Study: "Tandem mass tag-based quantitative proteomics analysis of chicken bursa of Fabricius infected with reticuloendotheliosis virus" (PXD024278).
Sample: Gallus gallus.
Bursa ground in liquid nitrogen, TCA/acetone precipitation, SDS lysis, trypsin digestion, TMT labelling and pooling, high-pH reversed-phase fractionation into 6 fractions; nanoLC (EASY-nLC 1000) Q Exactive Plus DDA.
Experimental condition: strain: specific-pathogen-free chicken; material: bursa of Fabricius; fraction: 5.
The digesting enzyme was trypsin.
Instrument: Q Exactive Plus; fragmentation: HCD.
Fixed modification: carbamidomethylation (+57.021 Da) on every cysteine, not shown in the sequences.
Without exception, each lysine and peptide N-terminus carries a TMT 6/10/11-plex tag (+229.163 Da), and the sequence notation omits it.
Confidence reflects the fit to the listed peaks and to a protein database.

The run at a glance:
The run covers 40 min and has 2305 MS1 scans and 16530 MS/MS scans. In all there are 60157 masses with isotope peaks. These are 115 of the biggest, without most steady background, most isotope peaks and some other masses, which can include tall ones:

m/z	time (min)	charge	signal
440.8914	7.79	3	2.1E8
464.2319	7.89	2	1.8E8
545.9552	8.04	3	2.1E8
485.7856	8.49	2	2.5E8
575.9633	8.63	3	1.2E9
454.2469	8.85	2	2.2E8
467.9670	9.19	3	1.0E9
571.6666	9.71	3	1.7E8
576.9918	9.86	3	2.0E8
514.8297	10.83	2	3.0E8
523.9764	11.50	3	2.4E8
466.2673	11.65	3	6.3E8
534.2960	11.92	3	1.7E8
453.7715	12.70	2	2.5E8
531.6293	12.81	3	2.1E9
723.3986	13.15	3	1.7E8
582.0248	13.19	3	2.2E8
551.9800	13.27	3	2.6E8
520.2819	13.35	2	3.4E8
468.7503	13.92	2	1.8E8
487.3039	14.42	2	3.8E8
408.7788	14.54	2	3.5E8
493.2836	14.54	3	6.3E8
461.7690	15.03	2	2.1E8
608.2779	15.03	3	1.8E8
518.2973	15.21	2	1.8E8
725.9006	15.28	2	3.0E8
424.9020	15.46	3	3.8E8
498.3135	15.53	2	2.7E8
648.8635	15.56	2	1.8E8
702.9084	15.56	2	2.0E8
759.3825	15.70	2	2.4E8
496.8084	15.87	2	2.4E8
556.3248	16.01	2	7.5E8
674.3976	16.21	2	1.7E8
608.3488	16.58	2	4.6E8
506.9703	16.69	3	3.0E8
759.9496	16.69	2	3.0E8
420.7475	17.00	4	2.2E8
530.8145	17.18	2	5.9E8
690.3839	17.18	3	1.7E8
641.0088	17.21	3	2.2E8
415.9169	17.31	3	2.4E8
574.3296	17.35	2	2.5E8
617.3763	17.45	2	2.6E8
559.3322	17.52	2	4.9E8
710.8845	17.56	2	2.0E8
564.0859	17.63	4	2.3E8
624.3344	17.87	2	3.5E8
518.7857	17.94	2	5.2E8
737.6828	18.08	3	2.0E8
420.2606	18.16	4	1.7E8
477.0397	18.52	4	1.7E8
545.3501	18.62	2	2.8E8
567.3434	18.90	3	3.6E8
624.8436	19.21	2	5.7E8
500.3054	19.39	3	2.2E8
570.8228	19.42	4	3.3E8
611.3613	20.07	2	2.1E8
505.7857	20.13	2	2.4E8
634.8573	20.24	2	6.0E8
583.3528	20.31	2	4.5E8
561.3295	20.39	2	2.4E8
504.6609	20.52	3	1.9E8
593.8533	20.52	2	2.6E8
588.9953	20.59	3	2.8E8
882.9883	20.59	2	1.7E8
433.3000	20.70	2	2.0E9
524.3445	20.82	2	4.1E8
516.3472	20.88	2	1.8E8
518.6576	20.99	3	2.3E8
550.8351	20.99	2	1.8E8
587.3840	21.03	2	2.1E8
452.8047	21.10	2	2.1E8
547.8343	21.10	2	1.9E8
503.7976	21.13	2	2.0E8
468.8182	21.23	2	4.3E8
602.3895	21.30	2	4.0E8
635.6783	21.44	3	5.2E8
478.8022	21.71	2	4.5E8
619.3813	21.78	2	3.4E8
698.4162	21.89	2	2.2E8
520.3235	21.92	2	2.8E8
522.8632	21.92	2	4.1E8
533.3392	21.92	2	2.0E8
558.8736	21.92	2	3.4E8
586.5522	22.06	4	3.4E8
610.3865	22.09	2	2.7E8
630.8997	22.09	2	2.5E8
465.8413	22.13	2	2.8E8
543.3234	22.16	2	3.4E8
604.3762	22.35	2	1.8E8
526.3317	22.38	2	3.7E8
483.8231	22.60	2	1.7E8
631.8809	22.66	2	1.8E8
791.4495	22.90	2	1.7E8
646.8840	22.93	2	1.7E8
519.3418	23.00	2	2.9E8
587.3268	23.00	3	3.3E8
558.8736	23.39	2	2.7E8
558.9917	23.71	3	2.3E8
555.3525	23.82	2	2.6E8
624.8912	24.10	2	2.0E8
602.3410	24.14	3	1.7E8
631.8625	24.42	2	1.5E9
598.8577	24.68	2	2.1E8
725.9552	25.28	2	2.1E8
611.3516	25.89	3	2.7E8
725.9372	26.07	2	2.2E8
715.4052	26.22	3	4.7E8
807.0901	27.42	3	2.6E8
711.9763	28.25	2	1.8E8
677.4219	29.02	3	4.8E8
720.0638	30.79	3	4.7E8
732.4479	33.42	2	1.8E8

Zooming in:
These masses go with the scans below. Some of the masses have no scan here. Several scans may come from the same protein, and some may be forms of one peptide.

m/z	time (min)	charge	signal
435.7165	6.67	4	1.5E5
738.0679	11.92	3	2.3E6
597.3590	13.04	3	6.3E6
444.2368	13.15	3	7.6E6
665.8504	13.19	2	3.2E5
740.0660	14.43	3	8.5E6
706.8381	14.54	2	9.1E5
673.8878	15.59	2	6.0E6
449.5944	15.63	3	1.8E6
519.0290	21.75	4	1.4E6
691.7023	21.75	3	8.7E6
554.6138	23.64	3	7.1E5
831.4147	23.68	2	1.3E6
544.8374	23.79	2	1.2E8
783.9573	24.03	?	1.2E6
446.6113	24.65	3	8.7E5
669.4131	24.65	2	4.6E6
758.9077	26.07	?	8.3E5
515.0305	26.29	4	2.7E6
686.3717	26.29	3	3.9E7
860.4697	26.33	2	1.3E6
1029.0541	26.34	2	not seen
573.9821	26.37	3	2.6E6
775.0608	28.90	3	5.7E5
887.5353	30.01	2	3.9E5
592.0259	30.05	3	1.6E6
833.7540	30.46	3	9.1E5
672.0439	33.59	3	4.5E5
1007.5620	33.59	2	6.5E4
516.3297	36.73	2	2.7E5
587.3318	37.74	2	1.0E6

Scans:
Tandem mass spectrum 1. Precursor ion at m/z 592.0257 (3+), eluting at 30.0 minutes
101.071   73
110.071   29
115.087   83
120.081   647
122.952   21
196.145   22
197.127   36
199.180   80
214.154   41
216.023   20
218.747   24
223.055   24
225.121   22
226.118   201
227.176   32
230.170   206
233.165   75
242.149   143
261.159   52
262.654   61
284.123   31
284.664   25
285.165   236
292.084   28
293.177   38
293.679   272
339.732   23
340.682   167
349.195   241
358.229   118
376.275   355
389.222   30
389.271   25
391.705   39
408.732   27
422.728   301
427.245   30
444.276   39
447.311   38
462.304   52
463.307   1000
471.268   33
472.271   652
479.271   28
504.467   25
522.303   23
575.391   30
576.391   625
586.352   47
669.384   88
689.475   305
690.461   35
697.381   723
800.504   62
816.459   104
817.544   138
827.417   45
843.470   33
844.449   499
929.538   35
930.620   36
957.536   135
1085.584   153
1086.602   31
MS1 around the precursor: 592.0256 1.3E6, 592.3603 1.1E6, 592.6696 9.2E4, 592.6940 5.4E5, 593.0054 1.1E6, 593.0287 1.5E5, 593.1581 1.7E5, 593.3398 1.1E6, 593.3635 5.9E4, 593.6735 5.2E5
Plausible peptides: {"QNPQFLQLISK": 0.99}
Protein: a variant or close relative of Mediator of RNA polymerase II transcription subunit 17 (MED17, Q5ZID1)
Peak assignments:
m/z 101.071: Q immonium
m/z 120.081: F immonium
m/z 199.180: int LI-CO
m/z 214.154: int LQ-CO
m/z 226.118: int PQ
m/z 227.176: int LI
m/z 230.170: whole tag
m/z 233.165: int FL-CO
m/z 242.149: int LQ
m/z 261.159: int FL
m/z 358.229: b1
m/z 376.275: y1
m/z 444.276: a2
m/z 463.307: y2
m/z 472.271: b2
m/z 576.391: y3
m/z 586.352: parent-NH3+++
m/z 669.384: a4
m/z 689.475: y4
m/z 697.381: b4
m/z 800.504: y5-NH3
m/z 816.459: a5
m/z 827.417: b5-NH3
m/z 844.449: b5
m/z 929.538: a6
m/z 930.620: y6
m/z 957.536: b6
m/z 1085.584: b7

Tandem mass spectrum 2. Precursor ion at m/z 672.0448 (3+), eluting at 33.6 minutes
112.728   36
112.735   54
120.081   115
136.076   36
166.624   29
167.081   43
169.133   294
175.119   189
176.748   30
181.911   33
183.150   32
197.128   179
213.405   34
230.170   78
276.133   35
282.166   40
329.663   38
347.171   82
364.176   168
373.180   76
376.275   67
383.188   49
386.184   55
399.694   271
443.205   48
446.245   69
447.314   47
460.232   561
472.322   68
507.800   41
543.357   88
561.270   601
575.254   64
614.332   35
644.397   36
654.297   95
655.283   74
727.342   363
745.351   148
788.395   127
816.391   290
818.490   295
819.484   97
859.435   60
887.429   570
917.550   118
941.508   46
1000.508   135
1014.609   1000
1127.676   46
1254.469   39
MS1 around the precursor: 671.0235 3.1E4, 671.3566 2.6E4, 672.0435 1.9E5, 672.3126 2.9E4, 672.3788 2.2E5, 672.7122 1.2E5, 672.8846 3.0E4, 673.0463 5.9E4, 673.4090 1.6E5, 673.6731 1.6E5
Plausible peptides: {"SEDPSAALPVFQAALLR": 0.99}
Protein: Centrosomal protein 170 (CEP170, A0A8V0Y6Y2)
Peak assignments:
m/z 120.081: F immonium
m/z 169.133: int PV-CO
m/z 175.119: y1
m/z 197.128: int PV
m/z 230.170: whole tag
m/z 276.133: int FQ
m/z 347.171: int FQA
m/z 446.245: b2
m/z 472.322: y4
m/z 507.800: y9++
m/z 543.357: y5
m/z 561.270: b3
m/z 727.342: b5-H2O
m/z 745.351: b5
m/z 788.395: a6
m/z 816.391: b6
m/z 818.490: y7
m/z 859.435: a7
m/z 887.429: b7
m/z 917.550: y8
m/z 1000.508: b8
m/z 1014.609: y9
m/z 1127.676: y10

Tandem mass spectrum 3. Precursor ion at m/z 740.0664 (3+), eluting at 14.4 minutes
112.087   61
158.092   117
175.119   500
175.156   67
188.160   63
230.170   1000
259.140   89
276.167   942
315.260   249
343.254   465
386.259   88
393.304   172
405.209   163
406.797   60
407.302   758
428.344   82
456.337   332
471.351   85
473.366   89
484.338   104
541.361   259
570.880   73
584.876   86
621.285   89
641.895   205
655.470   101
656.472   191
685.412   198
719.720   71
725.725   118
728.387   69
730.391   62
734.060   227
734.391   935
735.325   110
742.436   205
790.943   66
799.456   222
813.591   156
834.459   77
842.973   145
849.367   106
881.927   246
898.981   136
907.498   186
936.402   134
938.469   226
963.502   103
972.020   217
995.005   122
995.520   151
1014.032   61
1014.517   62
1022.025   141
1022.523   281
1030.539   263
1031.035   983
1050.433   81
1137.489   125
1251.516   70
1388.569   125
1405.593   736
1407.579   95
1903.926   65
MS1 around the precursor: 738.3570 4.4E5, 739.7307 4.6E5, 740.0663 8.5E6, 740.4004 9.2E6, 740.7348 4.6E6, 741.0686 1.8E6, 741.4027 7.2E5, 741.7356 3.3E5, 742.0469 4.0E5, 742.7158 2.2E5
Plausible peptides: {"LIKPGNSNSNNSEETR": 0.99}
Protein: Mucin 13, cell surface associated (MUC13, A0A8V0ZD76)
Peak assignments:
m/z 112.087: R-NH3 immonium
m/z 158.092: y1-NH3
m/z 175.119: y1
m/z 230.170: whole tag
m/z 259.140: y2-NH3
m/z 276.167: y2
m/z 315.260: a1
m/z 343.254: b1
m/z 405.209: y3
m/z 407.302: b3++
m/z 428.344: a2
m/z 456.337: b2
m/z 471.351: int IK
m/z 484.338: b5++
m/z 541.361: b6++
m/z 584.876: b7++
m/z 621.285: y5
m/z 641.895: b8++
m/z 685.412: b9++
m/z 734.060: parent-H2O+++
m/z 734.391: parent-NH3+++
m/z 735.325: y6
m/z 742.436: b10++
m/z 790.943: b11-NH3++
m/z 799.456: b11++
m/z 813.591: b3
m/z 834.459: b12-NH3++
m/z 842.973: b12++
m/z 849.367: y7
m/z 881.927: y14++
m/z 898.981: b13-NH3++
m/z 907.498: b13++
m/z 936.402: y8
m/z 938.469: y15++
m/z 963.502: b14-NH3++
m/z 972.020: b14++
m/z 1014.032: b15-NH3++
m/z 1050.433: y9
m/z 1251.516: y11
m/z 1388.569: y13-NH3
m/z 1405.593: y13

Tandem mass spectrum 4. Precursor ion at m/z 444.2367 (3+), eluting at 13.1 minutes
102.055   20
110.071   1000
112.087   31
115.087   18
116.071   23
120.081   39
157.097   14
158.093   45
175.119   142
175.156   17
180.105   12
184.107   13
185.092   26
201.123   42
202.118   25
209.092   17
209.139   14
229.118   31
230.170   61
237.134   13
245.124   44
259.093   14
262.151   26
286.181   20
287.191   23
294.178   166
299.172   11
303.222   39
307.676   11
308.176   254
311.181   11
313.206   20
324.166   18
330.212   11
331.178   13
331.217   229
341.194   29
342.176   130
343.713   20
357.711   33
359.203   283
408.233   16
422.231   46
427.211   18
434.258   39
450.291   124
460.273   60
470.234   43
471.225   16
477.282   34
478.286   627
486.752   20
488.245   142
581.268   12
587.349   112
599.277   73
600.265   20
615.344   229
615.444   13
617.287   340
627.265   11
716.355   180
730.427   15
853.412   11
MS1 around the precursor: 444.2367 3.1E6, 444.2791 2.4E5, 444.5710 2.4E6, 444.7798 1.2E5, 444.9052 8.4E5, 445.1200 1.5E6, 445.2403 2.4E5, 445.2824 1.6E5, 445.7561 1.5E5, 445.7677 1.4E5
Plausible peptides: {"TFHVEEPSR": 0.99}
Protein: Phosphatidylinositol glycan anchor biosynthesis class T (PIGT, F1P2G6)
Peak assignments:
m/z 102.055: E immonium
m/z 110.071: H immonium
m/z 112.087: R-NH3 immonium
m/z 120.081: F immonium
m/z 157.097: int PS-CO
m/z 158.093: y1-NH3
m/z 175.119: y1
m/z 180.105: y3++
m/z 185.092: int PS
m/z 201.123: int VE-CO
m/z 209.139: int HV-CO
m/z 229.118: int VE
m/z 230.170: whole tag
m/z 237.134: int HV
m/z 245.124: y2-NH3
m/z 259.093: int EE
m/z 262.151: y2
m/z 299.172: b3-H2O++
m/z 303.222: a1
m/z 308.176: b3++
m/z 331.217: b1
m/z 341.194: y3-H2O
m/z 342.176: y3-NH3
m/z 357.711: b4++
m/z 359.203: y3
m/z 422.231: b5++
m/z 427.211: y7++
m/z 450.291: a2
m/z 460.273: b2-H2O
m/z 470.234: y4-H2O
m/z 478.286: b2
m/z 486.752: b6++
m/z 488.245: y4
m/z 587.349: a3
m/z 599.277: y5-H2O
m/z 600.265: y5-NH3
m/z 615.344: b3
m/z 617.287: y5
m/z 716.355: y6
m/z 853.412: y7

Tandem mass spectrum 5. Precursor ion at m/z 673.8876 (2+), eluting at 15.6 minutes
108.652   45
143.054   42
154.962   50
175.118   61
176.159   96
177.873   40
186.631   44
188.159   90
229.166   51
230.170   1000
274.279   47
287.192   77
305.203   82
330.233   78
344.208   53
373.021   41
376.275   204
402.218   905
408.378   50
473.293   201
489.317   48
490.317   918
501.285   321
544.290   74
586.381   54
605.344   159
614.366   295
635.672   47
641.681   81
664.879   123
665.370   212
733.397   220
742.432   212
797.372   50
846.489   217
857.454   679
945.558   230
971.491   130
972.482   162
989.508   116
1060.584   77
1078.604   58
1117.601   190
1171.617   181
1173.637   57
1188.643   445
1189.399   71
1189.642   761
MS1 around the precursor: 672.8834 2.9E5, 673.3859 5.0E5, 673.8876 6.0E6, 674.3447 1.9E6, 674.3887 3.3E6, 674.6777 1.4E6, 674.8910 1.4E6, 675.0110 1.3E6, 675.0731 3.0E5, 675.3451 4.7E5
Plausible peptides: {"GDVLQDNK": 0.99}
Protein: Mediator of RNA polymerase II transcription subunit 17 (MED17, Q5ZID1)
Peak assignments:
m/z 230.170: whole tag
m/z 287.192: b1
m/z 376.275: y1
m/z 402.218: b2
m/z 473.293: a3
m/z 490.317: y2
m/z 501.285: b3
m/z 605.344: y3
m/z 614.366: b4
m/z 664.879: parent-H2O++
m/z 665.370: parent-NH3++
m/z 733.397: y4
m/z 742.432: b5
m/z 846.489: y5
m/z 857.454: b6
m/z 945.558: y6
m/z 971.491: b7
m/z 1060.584: y7

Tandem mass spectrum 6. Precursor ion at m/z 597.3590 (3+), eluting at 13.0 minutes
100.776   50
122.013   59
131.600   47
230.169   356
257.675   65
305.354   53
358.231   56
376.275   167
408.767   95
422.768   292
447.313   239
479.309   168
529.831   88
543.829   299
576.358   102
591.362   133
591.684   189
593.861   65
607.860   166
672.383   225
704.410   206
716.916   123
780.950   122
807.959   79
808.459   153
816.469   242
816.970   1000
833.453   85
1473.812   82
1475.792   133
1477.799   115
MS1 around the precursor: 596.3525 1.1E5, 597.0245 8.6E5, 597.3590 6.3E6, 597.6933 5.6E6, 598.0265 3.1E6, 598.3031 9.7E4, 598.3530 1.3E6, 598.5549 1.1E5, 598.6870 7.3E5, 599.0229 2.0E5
Plausible peptides: {"QKELEQEAK": 0.99}
Protein: Microfibrillar-associated protein 1 (MFAP1, P55080)
Peak assignments:
m/z 230.169: whole tag
m/z 358.231: b1
m/z 376.275: y1
m/z 422.768: b3++
m/z 447.313: y2
m/z 479.309: b4++
m/z 543.829: b5++
m/z 576.358: y3
m/z 591.362: parent-H2O+++
m/z 591.684: parent-NH3+++
m/z 607.860: b6++
m/z 672.383: b7++
m/z 704.410: y4
m/z 716.916: y8++
m/z 833.453: y5

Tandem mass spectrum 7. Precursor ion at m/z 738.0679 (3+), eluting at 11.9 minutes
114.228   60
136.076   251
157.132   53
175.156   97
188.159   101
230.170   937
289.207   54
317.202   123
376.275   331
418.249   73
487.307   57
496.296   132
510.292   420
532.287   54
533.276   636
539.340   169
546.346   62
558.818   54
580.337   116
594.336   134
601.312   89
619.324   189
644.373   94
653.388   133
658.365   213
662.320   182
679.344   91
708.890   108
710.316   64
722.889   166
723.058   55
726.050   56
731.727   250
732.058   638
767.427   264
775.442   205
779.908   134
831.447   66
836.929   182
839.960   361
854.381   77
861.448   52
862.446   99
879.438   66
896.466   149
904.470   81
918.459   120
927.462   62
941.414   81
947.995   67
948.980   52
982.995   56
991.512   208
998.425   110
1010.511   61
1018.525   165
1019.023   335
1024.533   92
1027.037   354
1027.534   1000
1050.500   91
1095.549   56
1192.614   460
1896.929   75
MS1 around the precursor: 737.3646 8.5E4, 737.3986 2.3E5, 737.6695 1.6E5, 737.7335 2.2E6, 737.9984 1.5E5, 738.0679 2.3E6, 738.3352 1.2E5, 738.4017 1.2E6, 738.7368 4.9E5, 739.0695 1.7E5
Plausible peptides: {"STDEKPAQENNYK isolated at M+1": 0.99}
Protein: Phosphate transporter (SLC20A2, A0A8V0XW61)
Peak assignments:
m/z 136.076: Y immonium
m/z 230.170: whole tag
m/z 289.207: a1
m/z 317.202: b1
m/z 376.275: y1
m/z 418.249: b2
m/z 487.307: int EK
m/z 510.292: b5++
m/z 533.276: b3
m/z 539.340: y2
m/z 558.818: b6++
m/z 594.336: b7++
m/z 658.365: b8++
m/z 662.320: b4
m/z 722.889: b9++
m/z 731.727: parent-H2O+++
m/z 732.058: parent-NH3+++
m/z 767.427: y4
m/z 775.442: y9++
m/z 779.908: b10++
m/z 831.447: y10-NH3++
m/z 836.929: b11++
m/z 839.960: y10++
m/z 879.438: y5-NH3
m/z 896.466: y5
m/z 918.459: b12++
m/z 947.995: y12++
m/z 1024.533: y6
m/z 1192.614: y8

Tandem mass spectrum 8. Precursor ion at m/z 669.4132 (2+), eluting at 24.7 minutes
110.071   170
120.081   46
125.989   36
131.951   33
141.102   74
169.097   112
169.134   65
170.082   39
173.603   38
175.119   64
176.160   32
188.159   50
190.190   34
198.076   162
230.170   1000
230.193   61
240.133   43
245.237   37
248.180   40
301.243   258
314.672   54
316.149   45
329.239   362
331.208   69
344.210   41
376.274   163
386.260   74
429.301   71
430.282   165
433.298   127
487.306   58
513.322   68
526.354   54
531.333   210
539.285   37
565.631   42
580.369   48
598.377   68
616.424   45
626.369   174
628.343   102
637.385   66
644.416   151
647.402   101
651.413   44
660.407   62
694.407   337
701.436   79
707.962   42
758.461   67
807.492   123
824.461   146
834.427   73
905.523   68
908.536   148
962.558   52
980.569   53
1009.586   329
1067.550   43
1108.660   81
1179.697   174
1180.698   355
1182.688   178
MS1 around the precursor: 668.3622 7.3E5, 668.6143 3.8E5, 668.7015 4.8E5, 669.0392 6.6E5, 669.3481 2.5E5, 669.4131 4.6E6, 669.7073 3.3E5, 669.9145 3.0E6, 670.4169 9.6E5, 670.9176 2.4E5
Plausible peptides: {"VTTLGGFGK": 0.99}
Protein: AT-rich interaction domain 2 (ARID2, A0A8V0YTV6)
Peak assignments:
m/z 120.081: F immonium
m/z 230.170: whole tag
m/z 301.243: a1
m/z 329.239: b1
m/z 376.274: y1
m/z 430.282: b2
m/z 433.298: y2
m/z 513.322: b3-H2O
m/z 531.333: b3
m/z 580.369: y3
m/z 616.424: a4
m/z 637.385: y4
m/z 644.416: b4
m/z 660.407: parent-H2O++
m/z 694.407: y5
m/z 701.436: b5
m/z 758.461: b6
m/z 807.492: y6
m/z 905.523: b7
m/z 908.536: y7
m/z 962.558: b8
m/z 1009.586: y8

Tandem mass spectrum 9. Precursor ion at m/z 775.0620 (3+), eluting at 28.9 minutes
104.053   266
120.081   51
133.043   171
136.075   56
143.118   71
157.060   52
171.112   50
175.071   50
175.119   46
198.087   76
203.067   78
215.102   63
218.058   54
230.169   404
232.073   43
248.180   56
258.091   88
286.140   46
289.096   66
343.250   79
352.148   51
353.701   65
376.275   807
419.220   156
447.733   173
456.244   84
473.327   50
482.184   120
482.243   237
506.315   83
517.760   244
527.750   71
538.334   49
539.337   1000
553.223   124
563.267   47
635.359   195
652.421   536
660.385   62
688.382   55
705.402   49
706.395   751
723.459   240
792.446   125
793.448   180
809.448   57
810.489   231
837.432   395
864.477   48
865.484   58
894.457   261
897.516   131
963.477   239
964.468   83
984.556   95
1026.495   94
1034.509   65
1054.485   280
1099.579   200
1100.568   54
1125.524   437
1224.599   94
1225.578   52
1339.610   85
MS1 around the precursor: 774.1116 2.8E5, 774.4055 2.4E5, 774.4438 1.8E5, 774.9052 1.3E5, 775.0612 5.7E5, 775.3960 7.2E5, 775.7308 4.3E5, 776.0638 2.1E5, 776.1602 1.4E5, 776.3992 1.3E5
Plausible peptides: {"LYEAMGCAVDSSSALYK": 0.99}
Protein: Dual specificity protein phosphatase 12 (DUSP12, F1N842)
Peak assignments:
m/z 104.053: M immonium
m/z 133.043: C(cam) immonium
m/z 136.075: Y immonium
m/z 143.118: int AV-CO
m/z 157.060: int SS-H2O
m/z 171.112: int AV
m/z 175.071: int SS
m/z 203.067: int DS
m/z 215.102: int VD
m/z 218.058: int GC
m/z 230.169: whole tag
m/z 232.073: int CA
m/z 286.140: int AVD
m/z 289.096: int GCA
m/z 343.250: b1
m/z 376.275: y1
m/z 506.315: b2
m/z 539.337: y2
m/z 635.359: b3
m/z 652.421: y3
m/z 688.382: b4-H2O
m/z 706.395: b4
m/z 723.459: y4
m/z 810.489: y5
m/z 837.432: b5
m/z 894.457: b6
m/z 897.516: y6
m/z 984.556: y7
m/z 1026.495: a7
m/z 1054.485: b7
m/z 1099.579: y8
m/z 1125.524: b8
m/z 1224.599: b9
m/z 1339.610: b10

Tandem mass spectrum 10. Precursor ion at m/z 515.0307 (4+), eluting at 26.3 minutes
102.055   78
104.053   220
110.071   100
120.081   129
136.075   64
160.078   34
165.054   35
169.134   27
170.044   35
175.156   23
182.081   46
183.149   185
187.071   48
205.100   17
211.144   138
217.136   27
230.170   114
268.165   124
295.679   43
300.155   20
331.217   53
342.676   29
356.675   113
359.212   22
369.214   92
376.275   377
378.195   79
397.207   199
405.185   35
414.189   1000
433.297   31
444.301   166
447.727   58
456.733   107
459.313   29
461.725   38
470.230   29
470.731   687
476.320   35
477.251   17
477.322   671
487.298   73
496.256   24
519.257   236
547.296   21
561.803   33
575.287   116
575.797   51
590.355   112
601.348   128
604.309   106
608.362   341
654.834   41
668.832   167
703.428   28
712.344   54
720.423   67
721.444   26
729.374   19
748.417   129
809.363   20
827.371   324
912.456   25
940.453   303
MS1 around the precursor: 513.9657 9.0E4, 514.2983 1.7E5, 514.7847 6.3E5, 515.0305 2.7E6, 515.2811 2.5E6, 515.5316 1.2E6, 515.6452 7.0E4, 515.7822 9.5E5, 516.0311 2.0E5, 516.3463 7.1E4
Plausible peptides: {"ESEHDLPLGEIMTK": 0.99}
Protein: Inosine-5'-monophosphate dehydrogenase (IMPDH2, A0A1D5PSI2)
Peak assignments:
m/z 102.055: E immonium
m/z 104.053: M immonium
m/z 110.071: H immonium
m/z 183.149: int LP-CO
m/z 187.071: int GE
m/z 211.144: int LP
m/z 230.170: whole tag
m/z 268.165: int PLG
m/z 295.679: y3-H2O++
m/z 300.155: int LGE
m/z 331.217: a1
m/z 356.675: b4++
m/z 359.212: b1
m/z 376.275: y1
m/z 397.207: int PLGE
m/z 405.185: b5-H2O++
m/z 414.189: b5++
m/z 459.313: y2-H2O
m/z 461.725: b6-H2O++
m/z 470.731: b6++
m/z 477.322: y2
m/z 519.257: b7++
m/z 547.296: a3
m/z 575.287: b3
m/z 575.797: b8++
m/z 590.355: y3-H2O
m/z 604.309: b9++
m/z 608.362: y3
m/z 668.832: b10++
m/z 712.344: b4
m/z 721.444: y4
m/z 809.363: b5-H2O
m/z 827.371: b5
m/z 912.456: a6
m/z 940.453: b6

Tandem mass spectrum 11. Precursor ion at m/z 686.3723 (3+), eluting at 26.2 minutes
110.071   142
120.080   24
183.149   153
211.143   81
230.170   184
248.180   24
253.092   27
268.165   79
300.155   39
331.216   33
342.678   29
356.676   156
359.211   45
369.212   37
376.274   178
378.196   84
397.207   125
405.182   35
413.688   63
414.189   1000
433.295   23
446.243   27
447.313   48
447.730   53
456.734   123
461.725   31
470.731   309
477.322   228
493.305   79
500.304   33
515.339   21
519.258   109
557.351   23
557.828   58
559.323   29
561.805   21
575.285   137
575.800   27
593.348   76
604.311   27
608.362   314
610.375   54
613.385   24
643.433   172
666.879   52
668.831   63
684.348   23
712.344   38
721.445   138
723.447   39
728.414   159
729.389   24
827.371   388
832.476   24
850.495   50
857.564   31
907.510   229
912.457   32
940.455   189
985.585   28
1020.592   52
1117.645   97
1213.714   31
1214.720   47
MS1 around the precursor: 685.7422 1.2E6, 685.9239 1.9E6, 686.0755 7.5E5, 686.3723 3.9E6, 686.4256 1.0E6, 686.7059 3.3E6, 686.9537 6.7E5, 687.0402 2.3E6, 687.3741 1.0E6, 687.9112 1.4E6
Same neutral mass as scan 10, at another charge and at about the same time. Shared peaks include that scan's b7++, b8++, b9++, b10++, y1, y2, y3 and y4.
Plausible peptides: {"ESEHDLPLGEIMTK": 0.99}
Protein: Inosine-5'-monophosphate dehydrogenase (IMPDH2, A0A1D5PSI2)
Peak assignments:
m/z 110.071: H immonium
m/z 183.149: int LP-CO
m/z 211.143: int LP
m/z 230.170: whole tag
m/z 253.092: int HD
m/z 268.165: int PLG
m/z 300.155: int LGE
m/z 331.216: a1
m/z 356.676: b4++
m/z 359.211: b1
m/z 376.274: y1
m/z 397.207: int PLGE
m/z 405.182: b5-H2O++
m/z 414.189: b5++
m/z 446.243: b2
m/z 461.725: b6-H2O++
m/z 470.731: b6++
m/z 477.322: y2
m/z 519.258: b7++
m/z 559.323: y8++
m/z 575.285: b3
m/z 575.800: b8++
m/z 604.311: b9++
m/z 608.362: y3
m/z 668.831: b10++
m/z 684.348: a4
m/z 712.344: b4
m/z 721.445: y4
m/z 827.371: b5
m/z 832.476: y5-H2O
m/z 850.495: y5
m/z 907.510: y6
m/z 912.457: a6
m/z 940.455: b6
m/z 1020.592: y7
m/z 1117.645: y8

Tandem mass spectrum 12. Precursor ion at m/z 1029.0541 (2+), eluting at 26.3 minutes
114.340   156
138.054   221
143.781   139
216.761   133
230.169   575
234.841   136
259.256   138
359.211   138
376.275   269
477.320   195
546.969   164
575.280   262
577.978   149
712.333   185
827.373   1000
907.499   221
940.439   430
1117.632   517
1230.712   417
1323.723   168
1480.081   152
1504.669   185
Same neutral mass as scan 10, at another charge and at about the same time. Shared peaks include scan 10's b1, b3, b4, b5, b6, y1 and y2.
Plausible peptides: {"ESEHDLPLGEIMTK": 0.99}
Protein: Inosine-5'-monophosphate dehydrogenase (IMPDH2, A0A1D5PSI2)
Peak assignments:
m/z 230.169: whole tag
m/z 359.211: b1
m/z 376.275: y1
m/z 477.320: y2
m/z 575.280: b3
m/z 712.333: b4
m/z 827.373: b5
m/z 907.499: y6
m/z 940.439: b6
m/z 1117.632: y8
m/z 1230.712: y9

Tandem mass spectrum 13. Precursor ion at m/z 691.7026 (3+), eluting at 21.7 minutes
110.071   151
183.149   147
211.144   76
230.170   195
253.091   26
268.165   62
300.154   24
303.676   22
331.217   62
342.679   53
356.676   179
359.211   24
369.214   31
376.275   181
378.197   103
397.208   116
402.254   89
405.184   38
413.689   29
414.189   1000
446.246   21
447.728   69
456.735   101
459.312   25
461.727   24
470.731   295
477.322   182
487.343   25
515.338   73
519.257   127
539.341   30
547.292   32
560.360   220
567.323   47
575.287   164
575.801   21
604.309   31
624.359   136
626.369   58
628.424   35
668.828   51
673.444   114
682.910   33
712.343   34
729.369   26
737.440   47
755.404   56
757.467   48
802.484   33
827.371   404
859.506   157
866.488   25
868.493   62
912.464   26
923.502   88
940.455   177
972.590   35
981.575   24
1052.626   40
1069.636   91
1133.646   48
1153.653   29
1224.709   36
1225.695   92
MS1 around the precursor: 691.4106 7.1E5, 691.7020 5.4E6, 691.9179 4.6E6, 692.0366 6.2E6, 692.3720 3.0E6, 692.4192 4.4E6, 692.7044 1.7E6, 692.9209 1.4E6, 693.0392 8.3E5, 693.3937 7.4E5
Against scan 11, the neutral mass is about 15.99 Da heavier. Shared peaks include scan 11's b6, b6++, b7++, b8++, b9++, b10++, y1 and y2. Shifted by that mass: that scan's y3 to 624.359, y4 to 737.440, y5 to 866.488, y6 to 923.502, y8 to 1133.646.
Plausible peptides: {"ESEHDLPLGEIM[+15.9949]TK": 0.99}
Protein: Inosine-5'-monophosphate dehydrogenase (IMPDH2, A0A1D5PSI2)
Peak assignments:
m/z 110.071: H immonium
m/z 183.149: int LP-CO
m/z 211.144: int LP
m/z 230.170: whole tag
m/z 253.091: int HD
m/z 268.165: int PLG
m/z 300.154: int LGE
m/z 303.676: y3-H2O++
m/z 331.217: a1
m/z 356.676: b4++
m/z 359.211: b1
m/z 376.275: y1
m/z 397.208: int PLGE
m/z 405.184: b5-H2O++
m/z 414.189: b5++
m/z 446.246: b2
m/z 459.312: y2-H2O
m/z 461.727: b6-H2O++
m/z 470.731: b6++
m/z 477.322: y2
m/z 519.257: b7++
m/z 547.292: a3
m/z 560.360: y3-CH4SO
m/z 567.323: y8++
m/z 575.287: b3
m/z 575.801: b8++
m/z 604.309: b9++
m/z 624.359: y3
m/z 668.828: b10++
m/z 673.444: y4-CH4SO
m/z 712.343: b4
m/z 737.440: y4
m/z 802.484: y5-CH4SO
m/z 827.371: b5
m/z 859.506: y6-CH4SO
m/z 866.488: y5
m/z 912.464: a6
m/z 923.502: y6
m/z 940.455: b6
m/z 972.590: y7-CH4SO
m/z 1069.636: y8-CH4SO
m/z 1133.646: y8

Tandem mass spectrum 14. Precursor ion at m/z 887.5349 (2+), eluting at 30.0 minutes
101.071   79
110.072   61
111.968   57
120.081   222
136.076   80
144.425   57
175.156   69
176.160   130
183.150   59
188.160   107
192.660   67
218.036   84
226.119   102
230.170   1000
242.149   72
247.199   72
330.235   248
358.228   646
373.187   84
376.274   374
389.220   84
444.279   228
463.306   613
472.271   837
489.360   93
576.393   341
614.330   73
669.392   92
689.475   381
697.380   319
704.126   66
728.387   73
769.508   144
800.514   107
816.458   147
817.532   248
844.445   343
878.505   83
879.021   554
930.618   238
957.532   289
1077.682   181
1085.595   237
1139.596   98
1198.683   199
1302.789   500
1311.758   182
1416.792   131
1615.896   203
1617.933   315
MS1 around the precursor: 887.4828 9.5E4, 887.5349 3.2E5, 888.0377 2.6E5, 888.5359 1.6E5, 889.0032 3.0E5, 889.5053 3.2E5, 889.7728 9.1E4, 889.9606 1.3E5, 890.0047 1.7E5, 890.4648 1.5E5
The same neutral mass as scan 1, at another charge and at about the same time. Recurring here: scan 1's b5, b6, b7, y1, y2, y3, y4 and y6.
Plausible peptides: {"QNPQFLQLISK": 0.99}
Protein: a variant or close relative of Mediator of RNA polymerase II transcription subunit 17 (MED17, Q5ZID1)
Peak assignments:
m/z 101.071: Q immonium
m/z 120.081: F immonium
m/z 226.119: int PQ
m/z 230.170: whole tag
m/z 242.149: int LQ
m/z 330.235: a1
m/z 358.228: b1
m/z 373.187: int PQF
m/z 376.274: y1
m/z 389.220: int QFL
m/z 444.279: a2
m/z 463.306: y2
m/z 472.271: b2
m/z 576.393: y3
m/z 614.330: int PQFLQ
m/z 689.475: y4
m/z 697.380: b4
m/z 800.514: y5-NH3
m/z 816.458: a5
m/z 817.532: y5
m/z 844.445: b5
m/z 879.021: parent-NH3++
m/z 930.618: y6
m/z 957.532: b6
m/z 1077.682: y7
m/z 1085.595: b7
m/z 1198.683: b8
m/z 1302.789: y9
m/z 1311.758: b9

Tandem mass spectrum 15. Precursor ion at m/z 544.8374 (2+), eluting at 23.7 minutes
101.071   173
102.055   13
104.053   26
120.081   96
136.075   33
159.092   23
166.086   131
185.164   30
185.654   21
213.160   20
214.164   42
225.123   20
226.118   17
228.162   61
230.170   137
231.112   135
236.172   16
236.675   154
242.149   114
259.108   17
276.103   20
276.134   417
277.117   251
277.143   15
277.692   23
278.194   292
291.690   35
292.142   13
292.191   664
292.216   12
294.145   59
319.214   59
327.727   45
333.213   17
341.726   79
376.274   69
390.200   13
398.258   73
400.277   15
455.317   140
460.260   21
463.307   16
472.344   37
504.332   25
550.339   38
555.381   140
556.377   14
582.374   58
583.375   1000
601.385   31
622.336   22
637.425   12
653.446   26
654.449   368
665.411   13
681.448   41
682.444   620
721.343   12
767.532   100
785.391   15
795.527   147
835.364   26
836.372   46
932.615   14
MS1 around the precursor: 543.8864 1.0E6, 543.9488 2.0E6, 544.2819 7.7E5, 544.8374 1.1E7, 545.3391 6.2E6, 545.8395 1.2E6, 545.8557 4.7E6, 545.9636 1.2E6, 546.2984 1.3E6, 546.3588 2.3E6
Plausible peptides: not identified

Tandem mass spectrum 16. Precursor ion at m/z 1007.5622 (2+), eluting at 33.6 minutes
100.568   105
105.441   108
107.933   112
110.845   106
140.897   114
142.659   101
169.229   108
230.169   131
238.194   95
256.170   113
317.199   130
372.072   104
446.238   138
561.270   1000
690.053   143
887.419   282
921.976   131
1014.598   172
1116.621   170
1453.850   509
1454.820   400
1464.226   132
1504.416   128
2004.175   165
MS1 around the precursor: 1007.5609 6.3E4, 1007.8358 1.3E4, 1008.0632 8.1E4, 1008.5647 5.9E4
Same neutral mass as scan 2, at another charge and at about the same time. Shared peaks include scan 2's b2, b3, b7 and y9.
Plausible peptides: {"SEDPSAALPVFQAALLR": 0.90}
Protein: Centrosomal protein 170 (CEP170, A0A8V0Y6Y2)
Peak assignments:
m/z 230.169: whole tag
m/z 317.199: b1
m/z 446.238: b2
m/z 561.270: b3
m/z 887.419: b7
m/z 1014.598: y9
m/z 1453.850: y14

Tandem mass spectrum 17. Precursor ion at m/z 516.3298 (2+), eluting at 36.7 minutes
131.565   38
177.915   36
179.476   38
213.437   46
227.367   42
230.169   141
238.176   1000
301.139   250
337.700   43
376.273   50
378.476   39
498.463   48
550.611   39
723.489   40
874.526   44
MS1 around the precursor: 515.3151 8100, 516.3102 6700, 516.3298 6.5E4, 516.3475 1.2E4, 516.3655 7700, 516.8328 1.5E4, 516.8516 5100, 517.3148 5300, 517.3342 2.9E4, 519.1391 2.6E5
Plausible peptides: no confident match

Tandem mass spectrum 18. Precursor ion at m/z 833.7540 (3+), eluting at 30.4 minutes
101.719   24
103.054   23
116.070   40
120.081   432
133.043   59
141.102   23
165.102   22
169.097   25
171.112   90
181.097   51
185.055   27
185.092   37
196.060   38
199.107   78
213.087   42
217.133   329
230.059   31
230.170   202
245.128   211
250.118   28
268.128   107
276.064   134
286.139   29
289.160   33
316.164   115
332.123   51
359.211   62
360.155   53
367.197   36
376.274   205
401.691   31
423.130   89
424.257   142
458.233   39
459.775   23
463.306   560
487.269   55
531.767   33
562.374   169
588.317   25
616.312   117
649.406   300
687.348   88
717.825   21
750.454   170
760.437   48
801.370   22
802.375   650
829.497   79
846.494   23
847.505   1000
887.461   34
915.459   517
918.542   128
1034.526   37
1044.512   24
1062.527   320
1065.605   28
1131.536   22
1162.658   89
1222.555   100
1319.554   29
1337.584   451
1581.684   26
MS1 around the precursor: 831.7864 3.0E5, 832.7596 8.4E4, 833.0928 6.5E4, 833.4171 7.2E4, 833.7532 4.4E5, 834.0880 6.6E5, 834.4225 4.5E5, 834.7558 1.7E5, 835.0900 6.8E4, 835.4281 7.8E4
Plausible peptides: {"EQEADLFCDPFAPTSVSK": 0.99}
Protein: Epidermal growth factor receptor pathway substrate 15 (EPS15, A0A8V0ZYI9)
Peak assignments:
m/z 120.081: F immonium
m/z 133.043: C(cam) immonium
m/z 141.102: int AP-CO
m/z 169.097: int AP
m/z 171.112: int PT-CO
m/z 181.097: int PT-H2O
m/z 185.092: int DP-CO
m/z 199.107: int PT
m/z 213.087: int DP
m/z 217.133: int PF-CO
m/z 230.170: whole tag
m/z 245.128: int PF
m/z 268.128: int PTS-H2O
m/z 276.064: int CD
m/z 286.139: int PTS
m/z 316.164: int PFA
m/z 359.211: b1
m/z 360.155: int DPF
m/z 376.274: y1
m/z 423.130: int FCD
m/z 424.257: y6++
m/z 459.775: y7++
m/z 463.306: y2
m/z 487.269: b2
m/z 562.374: y3
m/z 588.317: a3
m/z 616.312: b3
m/z 649.406: y4
m/z 687.348: b4
m/z 750.454: y5
m/z 802.375: b5
m/z 829.497: y6-H2O
m/z 847.505: y6
m/z 887.461: a6
m/z 915.459: b6
m/z 918.542: y7
m/z 1034.526: a7
m/z 1044.512: b7-H2O
m/z 1062.527: b7
m/z 1065.605: y8
m/z 1162.658: y9
m/z 1222.555: b8
m/z 1337.584: b9

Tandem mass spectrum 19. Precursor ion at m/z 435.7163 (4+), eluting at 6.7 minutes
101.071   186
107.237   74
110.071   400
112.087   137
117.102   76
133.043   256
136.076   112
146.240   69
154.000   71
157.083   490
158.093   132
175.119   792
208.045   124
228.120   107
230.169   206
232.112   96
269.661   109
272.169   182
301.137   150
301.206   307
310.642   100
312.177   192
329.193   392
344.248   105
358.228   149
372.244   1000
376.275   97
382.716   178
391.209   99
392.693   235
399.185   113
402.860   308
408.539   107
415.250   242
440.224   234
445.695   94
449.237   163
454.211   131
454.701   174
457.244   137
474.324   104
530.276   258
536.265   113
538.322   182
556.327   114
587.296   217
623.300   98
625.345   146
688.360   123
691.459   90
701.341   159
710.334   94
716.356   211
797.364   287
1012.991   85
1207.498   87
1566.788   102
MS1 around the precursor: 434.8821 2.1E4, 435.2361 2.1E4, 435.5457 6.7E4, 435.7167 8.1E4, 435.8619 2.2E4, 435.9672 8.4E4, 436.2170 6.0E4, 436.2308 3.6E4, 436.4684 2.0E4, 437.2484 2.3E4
Plausible peptides: {"AAPSCVQSSSSHHR": 0.99}
Protein: Centrosomal protein 170 (CEP170, A0A8V0Y6Y2)
Peak assignments:
m/z 101.071: Q immonium
m/z 110.071: H immonium
m/z 112.087: R-NH3 immonium
m/z 133.043: C(cam) immonium
m/z 158.093: y1-NH3
m/z 175.119: y1
m/z 230.169: whole tag
m/z 301.206: b1
m/z 312.177: y2
m/z 344.248: a2
m/z 372.244: b2
m/z 399.185: y7++
m/z 449.237: y3
m/z 454.211: y8-H2O++
m/z 454.701: y8-NH3++
m/z 536.265: y4
m/z 538.322: b4-H2O
m/z 556.327: b4
m/z 623.300: y5
m/z 688.360: a5
m/z 710.334: y6
m/z 716.356: b5
m/z 797.364: y7

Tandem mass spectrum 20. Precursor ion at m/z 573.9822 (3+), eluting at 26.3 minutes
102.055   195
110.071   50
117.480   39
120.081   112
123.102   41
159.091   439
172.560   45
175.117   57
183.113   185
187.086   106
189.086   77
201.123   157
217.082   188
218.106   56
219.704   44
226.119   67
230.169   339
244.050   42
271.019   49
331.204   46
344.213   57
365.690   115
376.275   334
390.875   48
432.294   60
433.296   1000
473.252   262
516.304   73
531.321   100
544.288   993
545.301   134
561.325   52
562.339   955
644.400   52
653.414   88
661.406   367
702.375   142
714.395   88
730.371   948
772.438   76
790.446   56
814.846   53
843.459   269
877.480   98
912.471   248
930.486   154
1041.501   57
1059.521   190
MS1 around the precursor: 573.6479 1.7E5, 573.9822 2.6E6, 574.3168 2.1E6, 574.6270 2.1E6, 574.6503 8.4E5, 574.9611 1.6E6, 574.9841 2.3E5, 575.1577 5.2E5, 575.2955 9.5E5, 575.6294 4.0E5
Plausible peptides: {"NEAWLSEVEGK": 0.99}
Protein: Formin-binding protein 1-like (FNBP1L, A0A8V0ZIW4)
Peak assignments:
m/z 102.055: E immonium
m/z 159.091: W immonium
m/z 183.113: int LS-H2O
m/z 189.086: int SE-CO
m/z 201.123: int LS
m/z 217.082: int SE
m/z 230.169: whole tag
m/z 331.204: y4++
m/z 344.213: b1
m/z 376.275: y1
m/z 433.296: y2
m/z 473.252: b2
m/z 544.288: b3
m/z 562.339: y3
m/z 661.406: y4
m/z 702.375: a4
m/z 730.371: b4
m/z 772.438: y5-H2O
m/z 790.446: y5
m/z 843.459: b5
m/z 877.480: y6
m/z 912.471: b6-H2O
m/z 930.486: b6
m/z 1041.501: b7-H2O
m/z 1059.521: b7

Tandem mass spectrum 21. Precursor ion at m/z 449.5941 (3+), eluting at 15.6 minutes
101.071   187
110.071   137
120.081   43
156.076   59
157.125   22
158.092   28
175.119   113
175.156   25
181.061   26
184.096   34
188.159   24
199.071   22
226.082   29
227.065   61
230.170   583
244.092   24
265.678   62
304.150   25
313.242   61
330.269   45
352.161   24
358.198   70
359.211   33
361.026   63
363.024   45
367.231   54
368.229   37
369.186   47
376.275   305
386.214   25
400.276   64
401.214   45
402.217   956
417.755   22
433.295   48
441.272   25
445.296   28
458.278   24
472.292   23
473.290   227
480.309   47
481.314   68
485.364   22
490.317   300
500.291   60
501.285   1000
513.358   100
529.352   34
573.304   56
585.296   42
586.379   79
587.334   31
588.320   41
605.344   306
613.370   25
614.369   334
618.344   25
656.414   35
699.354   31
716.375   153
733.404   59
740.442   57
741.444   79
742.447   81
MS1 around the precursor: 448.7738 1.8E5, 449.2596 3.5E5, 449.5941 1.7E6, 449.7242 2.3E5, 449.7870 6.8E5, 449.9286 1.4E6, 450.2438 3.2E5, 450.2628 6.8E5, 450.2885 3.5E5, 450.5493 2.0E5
The same neutral mass as scan 5, at another charge and at about the same time. Shared peaks include that scan's b2, b3, b4, y1, y2, y3 and y4.
Plausible peptides: {"GDVLQDNK": 0.99}
Protein: Mediator of RNA polymerase II transcription subunit 17 (MED17, Q5ZID1)
Peak assignments:
m/z 101.071: Q immonium
m/z 230.170: whole tag
m/z 244.092: int QD
m/z 358.198: y4-H2O++
m/z 376.275: y1
m/z 402.217: b2
m/z 490.317: y2
m/z 501.285: b3
m/z 587.334: y3-H2O
m/z 588.320: y3-NH3
m/z 605.344: y3
m/z 614.369: b4
m/z 716.375: y4-NH3
m/z 733.404: y4

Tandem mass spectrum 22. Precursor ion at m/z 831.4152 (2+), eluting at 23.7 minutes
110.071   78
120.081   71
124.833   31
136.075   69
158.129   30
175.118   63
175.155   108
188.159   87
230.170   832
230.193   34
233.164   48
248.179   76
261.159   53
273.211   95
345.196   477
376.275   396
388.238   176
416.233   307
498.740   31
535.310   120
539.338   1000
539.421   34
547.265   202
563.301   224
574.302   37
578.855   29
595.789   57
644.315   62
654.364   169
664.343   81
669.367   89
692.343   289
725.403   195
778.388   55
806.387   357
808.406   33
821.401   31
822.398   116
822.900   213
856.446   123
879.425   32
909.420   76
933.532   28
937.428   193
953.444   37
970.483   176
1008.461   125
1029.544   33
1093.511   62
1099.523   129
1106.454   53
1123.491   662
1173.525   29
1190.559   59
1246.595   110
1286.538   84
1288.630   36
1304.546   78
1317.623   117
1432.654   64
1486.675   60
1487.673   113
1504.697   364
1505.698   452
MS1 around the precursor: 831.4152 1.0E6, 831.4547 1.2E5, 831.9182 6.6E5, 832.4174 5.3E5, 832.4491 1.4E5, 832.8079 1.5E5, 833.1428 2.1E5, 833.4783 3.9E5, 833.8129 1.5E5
Plausible peptides: {"DAFENMADYK": 0.99}
Protein: Mucin 13, cell surface associated (MUC13, A0A8V0ZD76)
Peak assignments:
m/z 120.081: F immonium
m/z 136.075: Y immonium
m/z 230.170: whole tag
m/z 345.196: b1
m/z 376.275: y1
m/z 388.238: a2
m/z 416.233: b2
m/z 535.310: a3
m/z 539.338: y2
m/z 563.301: b3
m/z 654.364: y3
m/z 692.343: b4
m/z 725.403: y4
m/z 778.388: a5
m/z 806.387: b5
m/z 822.900: parent-NH3++
m/z 856.446: y5
m/z 937.428: b6
m/z 970.483: y6
m/z 1008.461: b7
m/z 1099.523: y7
m/z 1106.454: b8-NH3
m/z 1123.491: b8
m/z 1246.595: y8
m/z 1317.623: y9

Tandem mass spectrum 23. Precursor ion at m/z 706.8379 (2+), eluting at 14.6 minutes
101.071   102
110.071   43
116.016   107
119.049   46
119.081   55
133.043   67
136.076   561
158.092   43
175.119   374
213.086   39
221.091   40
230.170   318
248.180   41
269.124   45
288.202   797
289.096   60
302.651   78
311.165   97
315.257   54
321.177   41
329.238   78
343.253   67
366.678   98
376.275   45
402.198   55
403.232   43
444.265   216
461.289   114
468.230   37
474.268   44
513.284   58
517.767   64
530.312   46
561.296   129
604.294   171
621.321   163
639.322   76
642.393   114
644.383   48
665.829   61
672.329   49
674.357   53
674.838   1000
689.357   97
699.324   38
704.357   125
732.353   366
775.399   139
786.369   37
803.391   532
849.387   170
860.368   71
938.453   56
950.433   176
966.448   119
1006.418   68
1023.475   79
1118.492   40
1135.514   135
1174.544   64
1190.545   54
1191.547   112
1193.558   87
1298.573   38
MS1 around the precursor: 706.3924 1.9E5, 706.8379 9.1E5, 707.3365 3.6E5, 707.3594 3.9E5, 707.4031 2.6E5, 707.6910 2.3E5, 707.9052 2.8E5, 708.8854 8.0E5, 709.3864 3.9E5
Plausible peptides: {"LAETM[+15.9949]SNMDR": 0.55, "LAETMSNM[+15.9949]DR": 0.35}
Protein: Formin-binding protein 1-like (FNBP1L, A0A8V0ZIW4)
Peak assignments (top candidate):
m/z 158.092: y1-NH3
m/z 175.119: y1
m/z 230.170: whole tag
m/z 315.257: a1
m/z 343.253: b1
m/z 644.383: b4
m/z 674.838: parent-CH4SO++

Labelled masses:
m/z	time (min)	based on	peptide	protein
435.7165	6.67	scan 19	AAPSCVQSSSSHHR	CEP170
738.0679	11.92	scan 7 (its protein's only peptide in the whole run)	STDEKPAQENNYK isolated at M+1	SLC20A2 (rests on one peptide)
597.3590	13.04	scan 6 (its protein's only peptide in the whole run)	QKELEQEAK	MFAP1 (rests on one peptide)
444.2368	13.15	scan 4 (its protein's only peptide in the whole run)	TFHVEEPSR	PIGT (rests on one peptide)
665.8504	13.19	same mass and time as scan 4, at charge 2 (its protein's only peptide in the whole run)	TFHVEEPSR	PIGT (rests on one peptide)
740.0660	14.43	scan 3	LIKPGNSNSNNSEETR	MUC13
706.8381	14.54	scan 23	LAETM[+15.9949]SNMDR (site uncertain)	FNBP1L
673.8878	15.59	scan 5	GDVLQDNK	MED17
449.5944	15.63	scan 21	GDVLQDNK	MED17
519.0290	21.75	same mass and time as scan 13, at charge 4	ESEHDLPLGEIM[+15.9949]TK	IMPDH2
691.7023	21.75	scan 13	ESEHDLPLGEIM[+15.9949]TK	IMPDH2
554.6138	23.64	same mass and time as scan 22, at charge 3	DAFENMADYK	MUC13
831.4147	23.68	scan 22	DAFENMADYK	MUC13
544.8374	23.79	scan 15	no label	-
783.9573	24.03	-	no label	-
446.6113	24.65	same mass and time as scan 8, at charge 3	VTTLGGFGK	ARID2
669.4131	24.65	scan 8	VTTLGGFGK	ARID2
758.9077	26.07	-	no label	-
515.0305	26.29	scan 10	ESEHDLPLGEIMTK	IMPDH2
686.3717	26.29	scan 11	ESEHDLPLGEIMTK	IMPDH2
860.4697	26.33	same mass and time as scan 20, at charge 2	NEAWLSEVEGK	FNBP1L
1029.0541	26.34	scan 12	ESEHDLPLGEIMTK	IMPDH2
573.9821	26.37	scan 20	NEAWLSEVEGK	FNBP1L
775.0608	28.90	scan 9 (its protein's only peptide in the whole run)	LYEAMGCAVDSSSALYK	DUSP12 (rests on one peptide)
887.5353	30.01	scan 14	QNPQFLQLISK	a variant or close relative of MED17
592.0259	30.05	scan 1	QNPQFLQLISK	a variant or close relative of MED17
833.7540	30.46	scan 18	EQEADLFCDPFAPTSVSK	EPS15
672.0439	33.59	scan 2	SEDPSAALPVFQAALLR	CEP170
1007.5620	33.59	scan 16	SEDPSAALPVFQAALLR	CEP170
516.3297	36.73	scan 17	no label	-
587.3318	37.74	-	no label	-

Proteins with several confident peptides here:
- Scans 1, 5, 14 and 21: 2 peptides of Mediator of RNA polymerase II transcription subunit 17 (MED17, Q5ZID1) or of its close relatives.
- Scans 2, 16 and 19: 2 peptides of Centrosomal protein 170 (CEP170, A0A8V0Y6Y2). These scans cover residues 322-335 and 348-364 of its 1434 residues.
- Scans 3 and 22: 2 peptides of Mucin 13, cell surface associated (MUC13, A0A8V0ZD76). These scans cover residues 375-384 and 577-592 of its 647 residues.
- Scans 20 and 23: 2 peptides of Formin-binding protein 1-like (FNBP1L, A0A8V0ZIW4). These scans cover residues 408-417 and 425-435 of its 562 residues.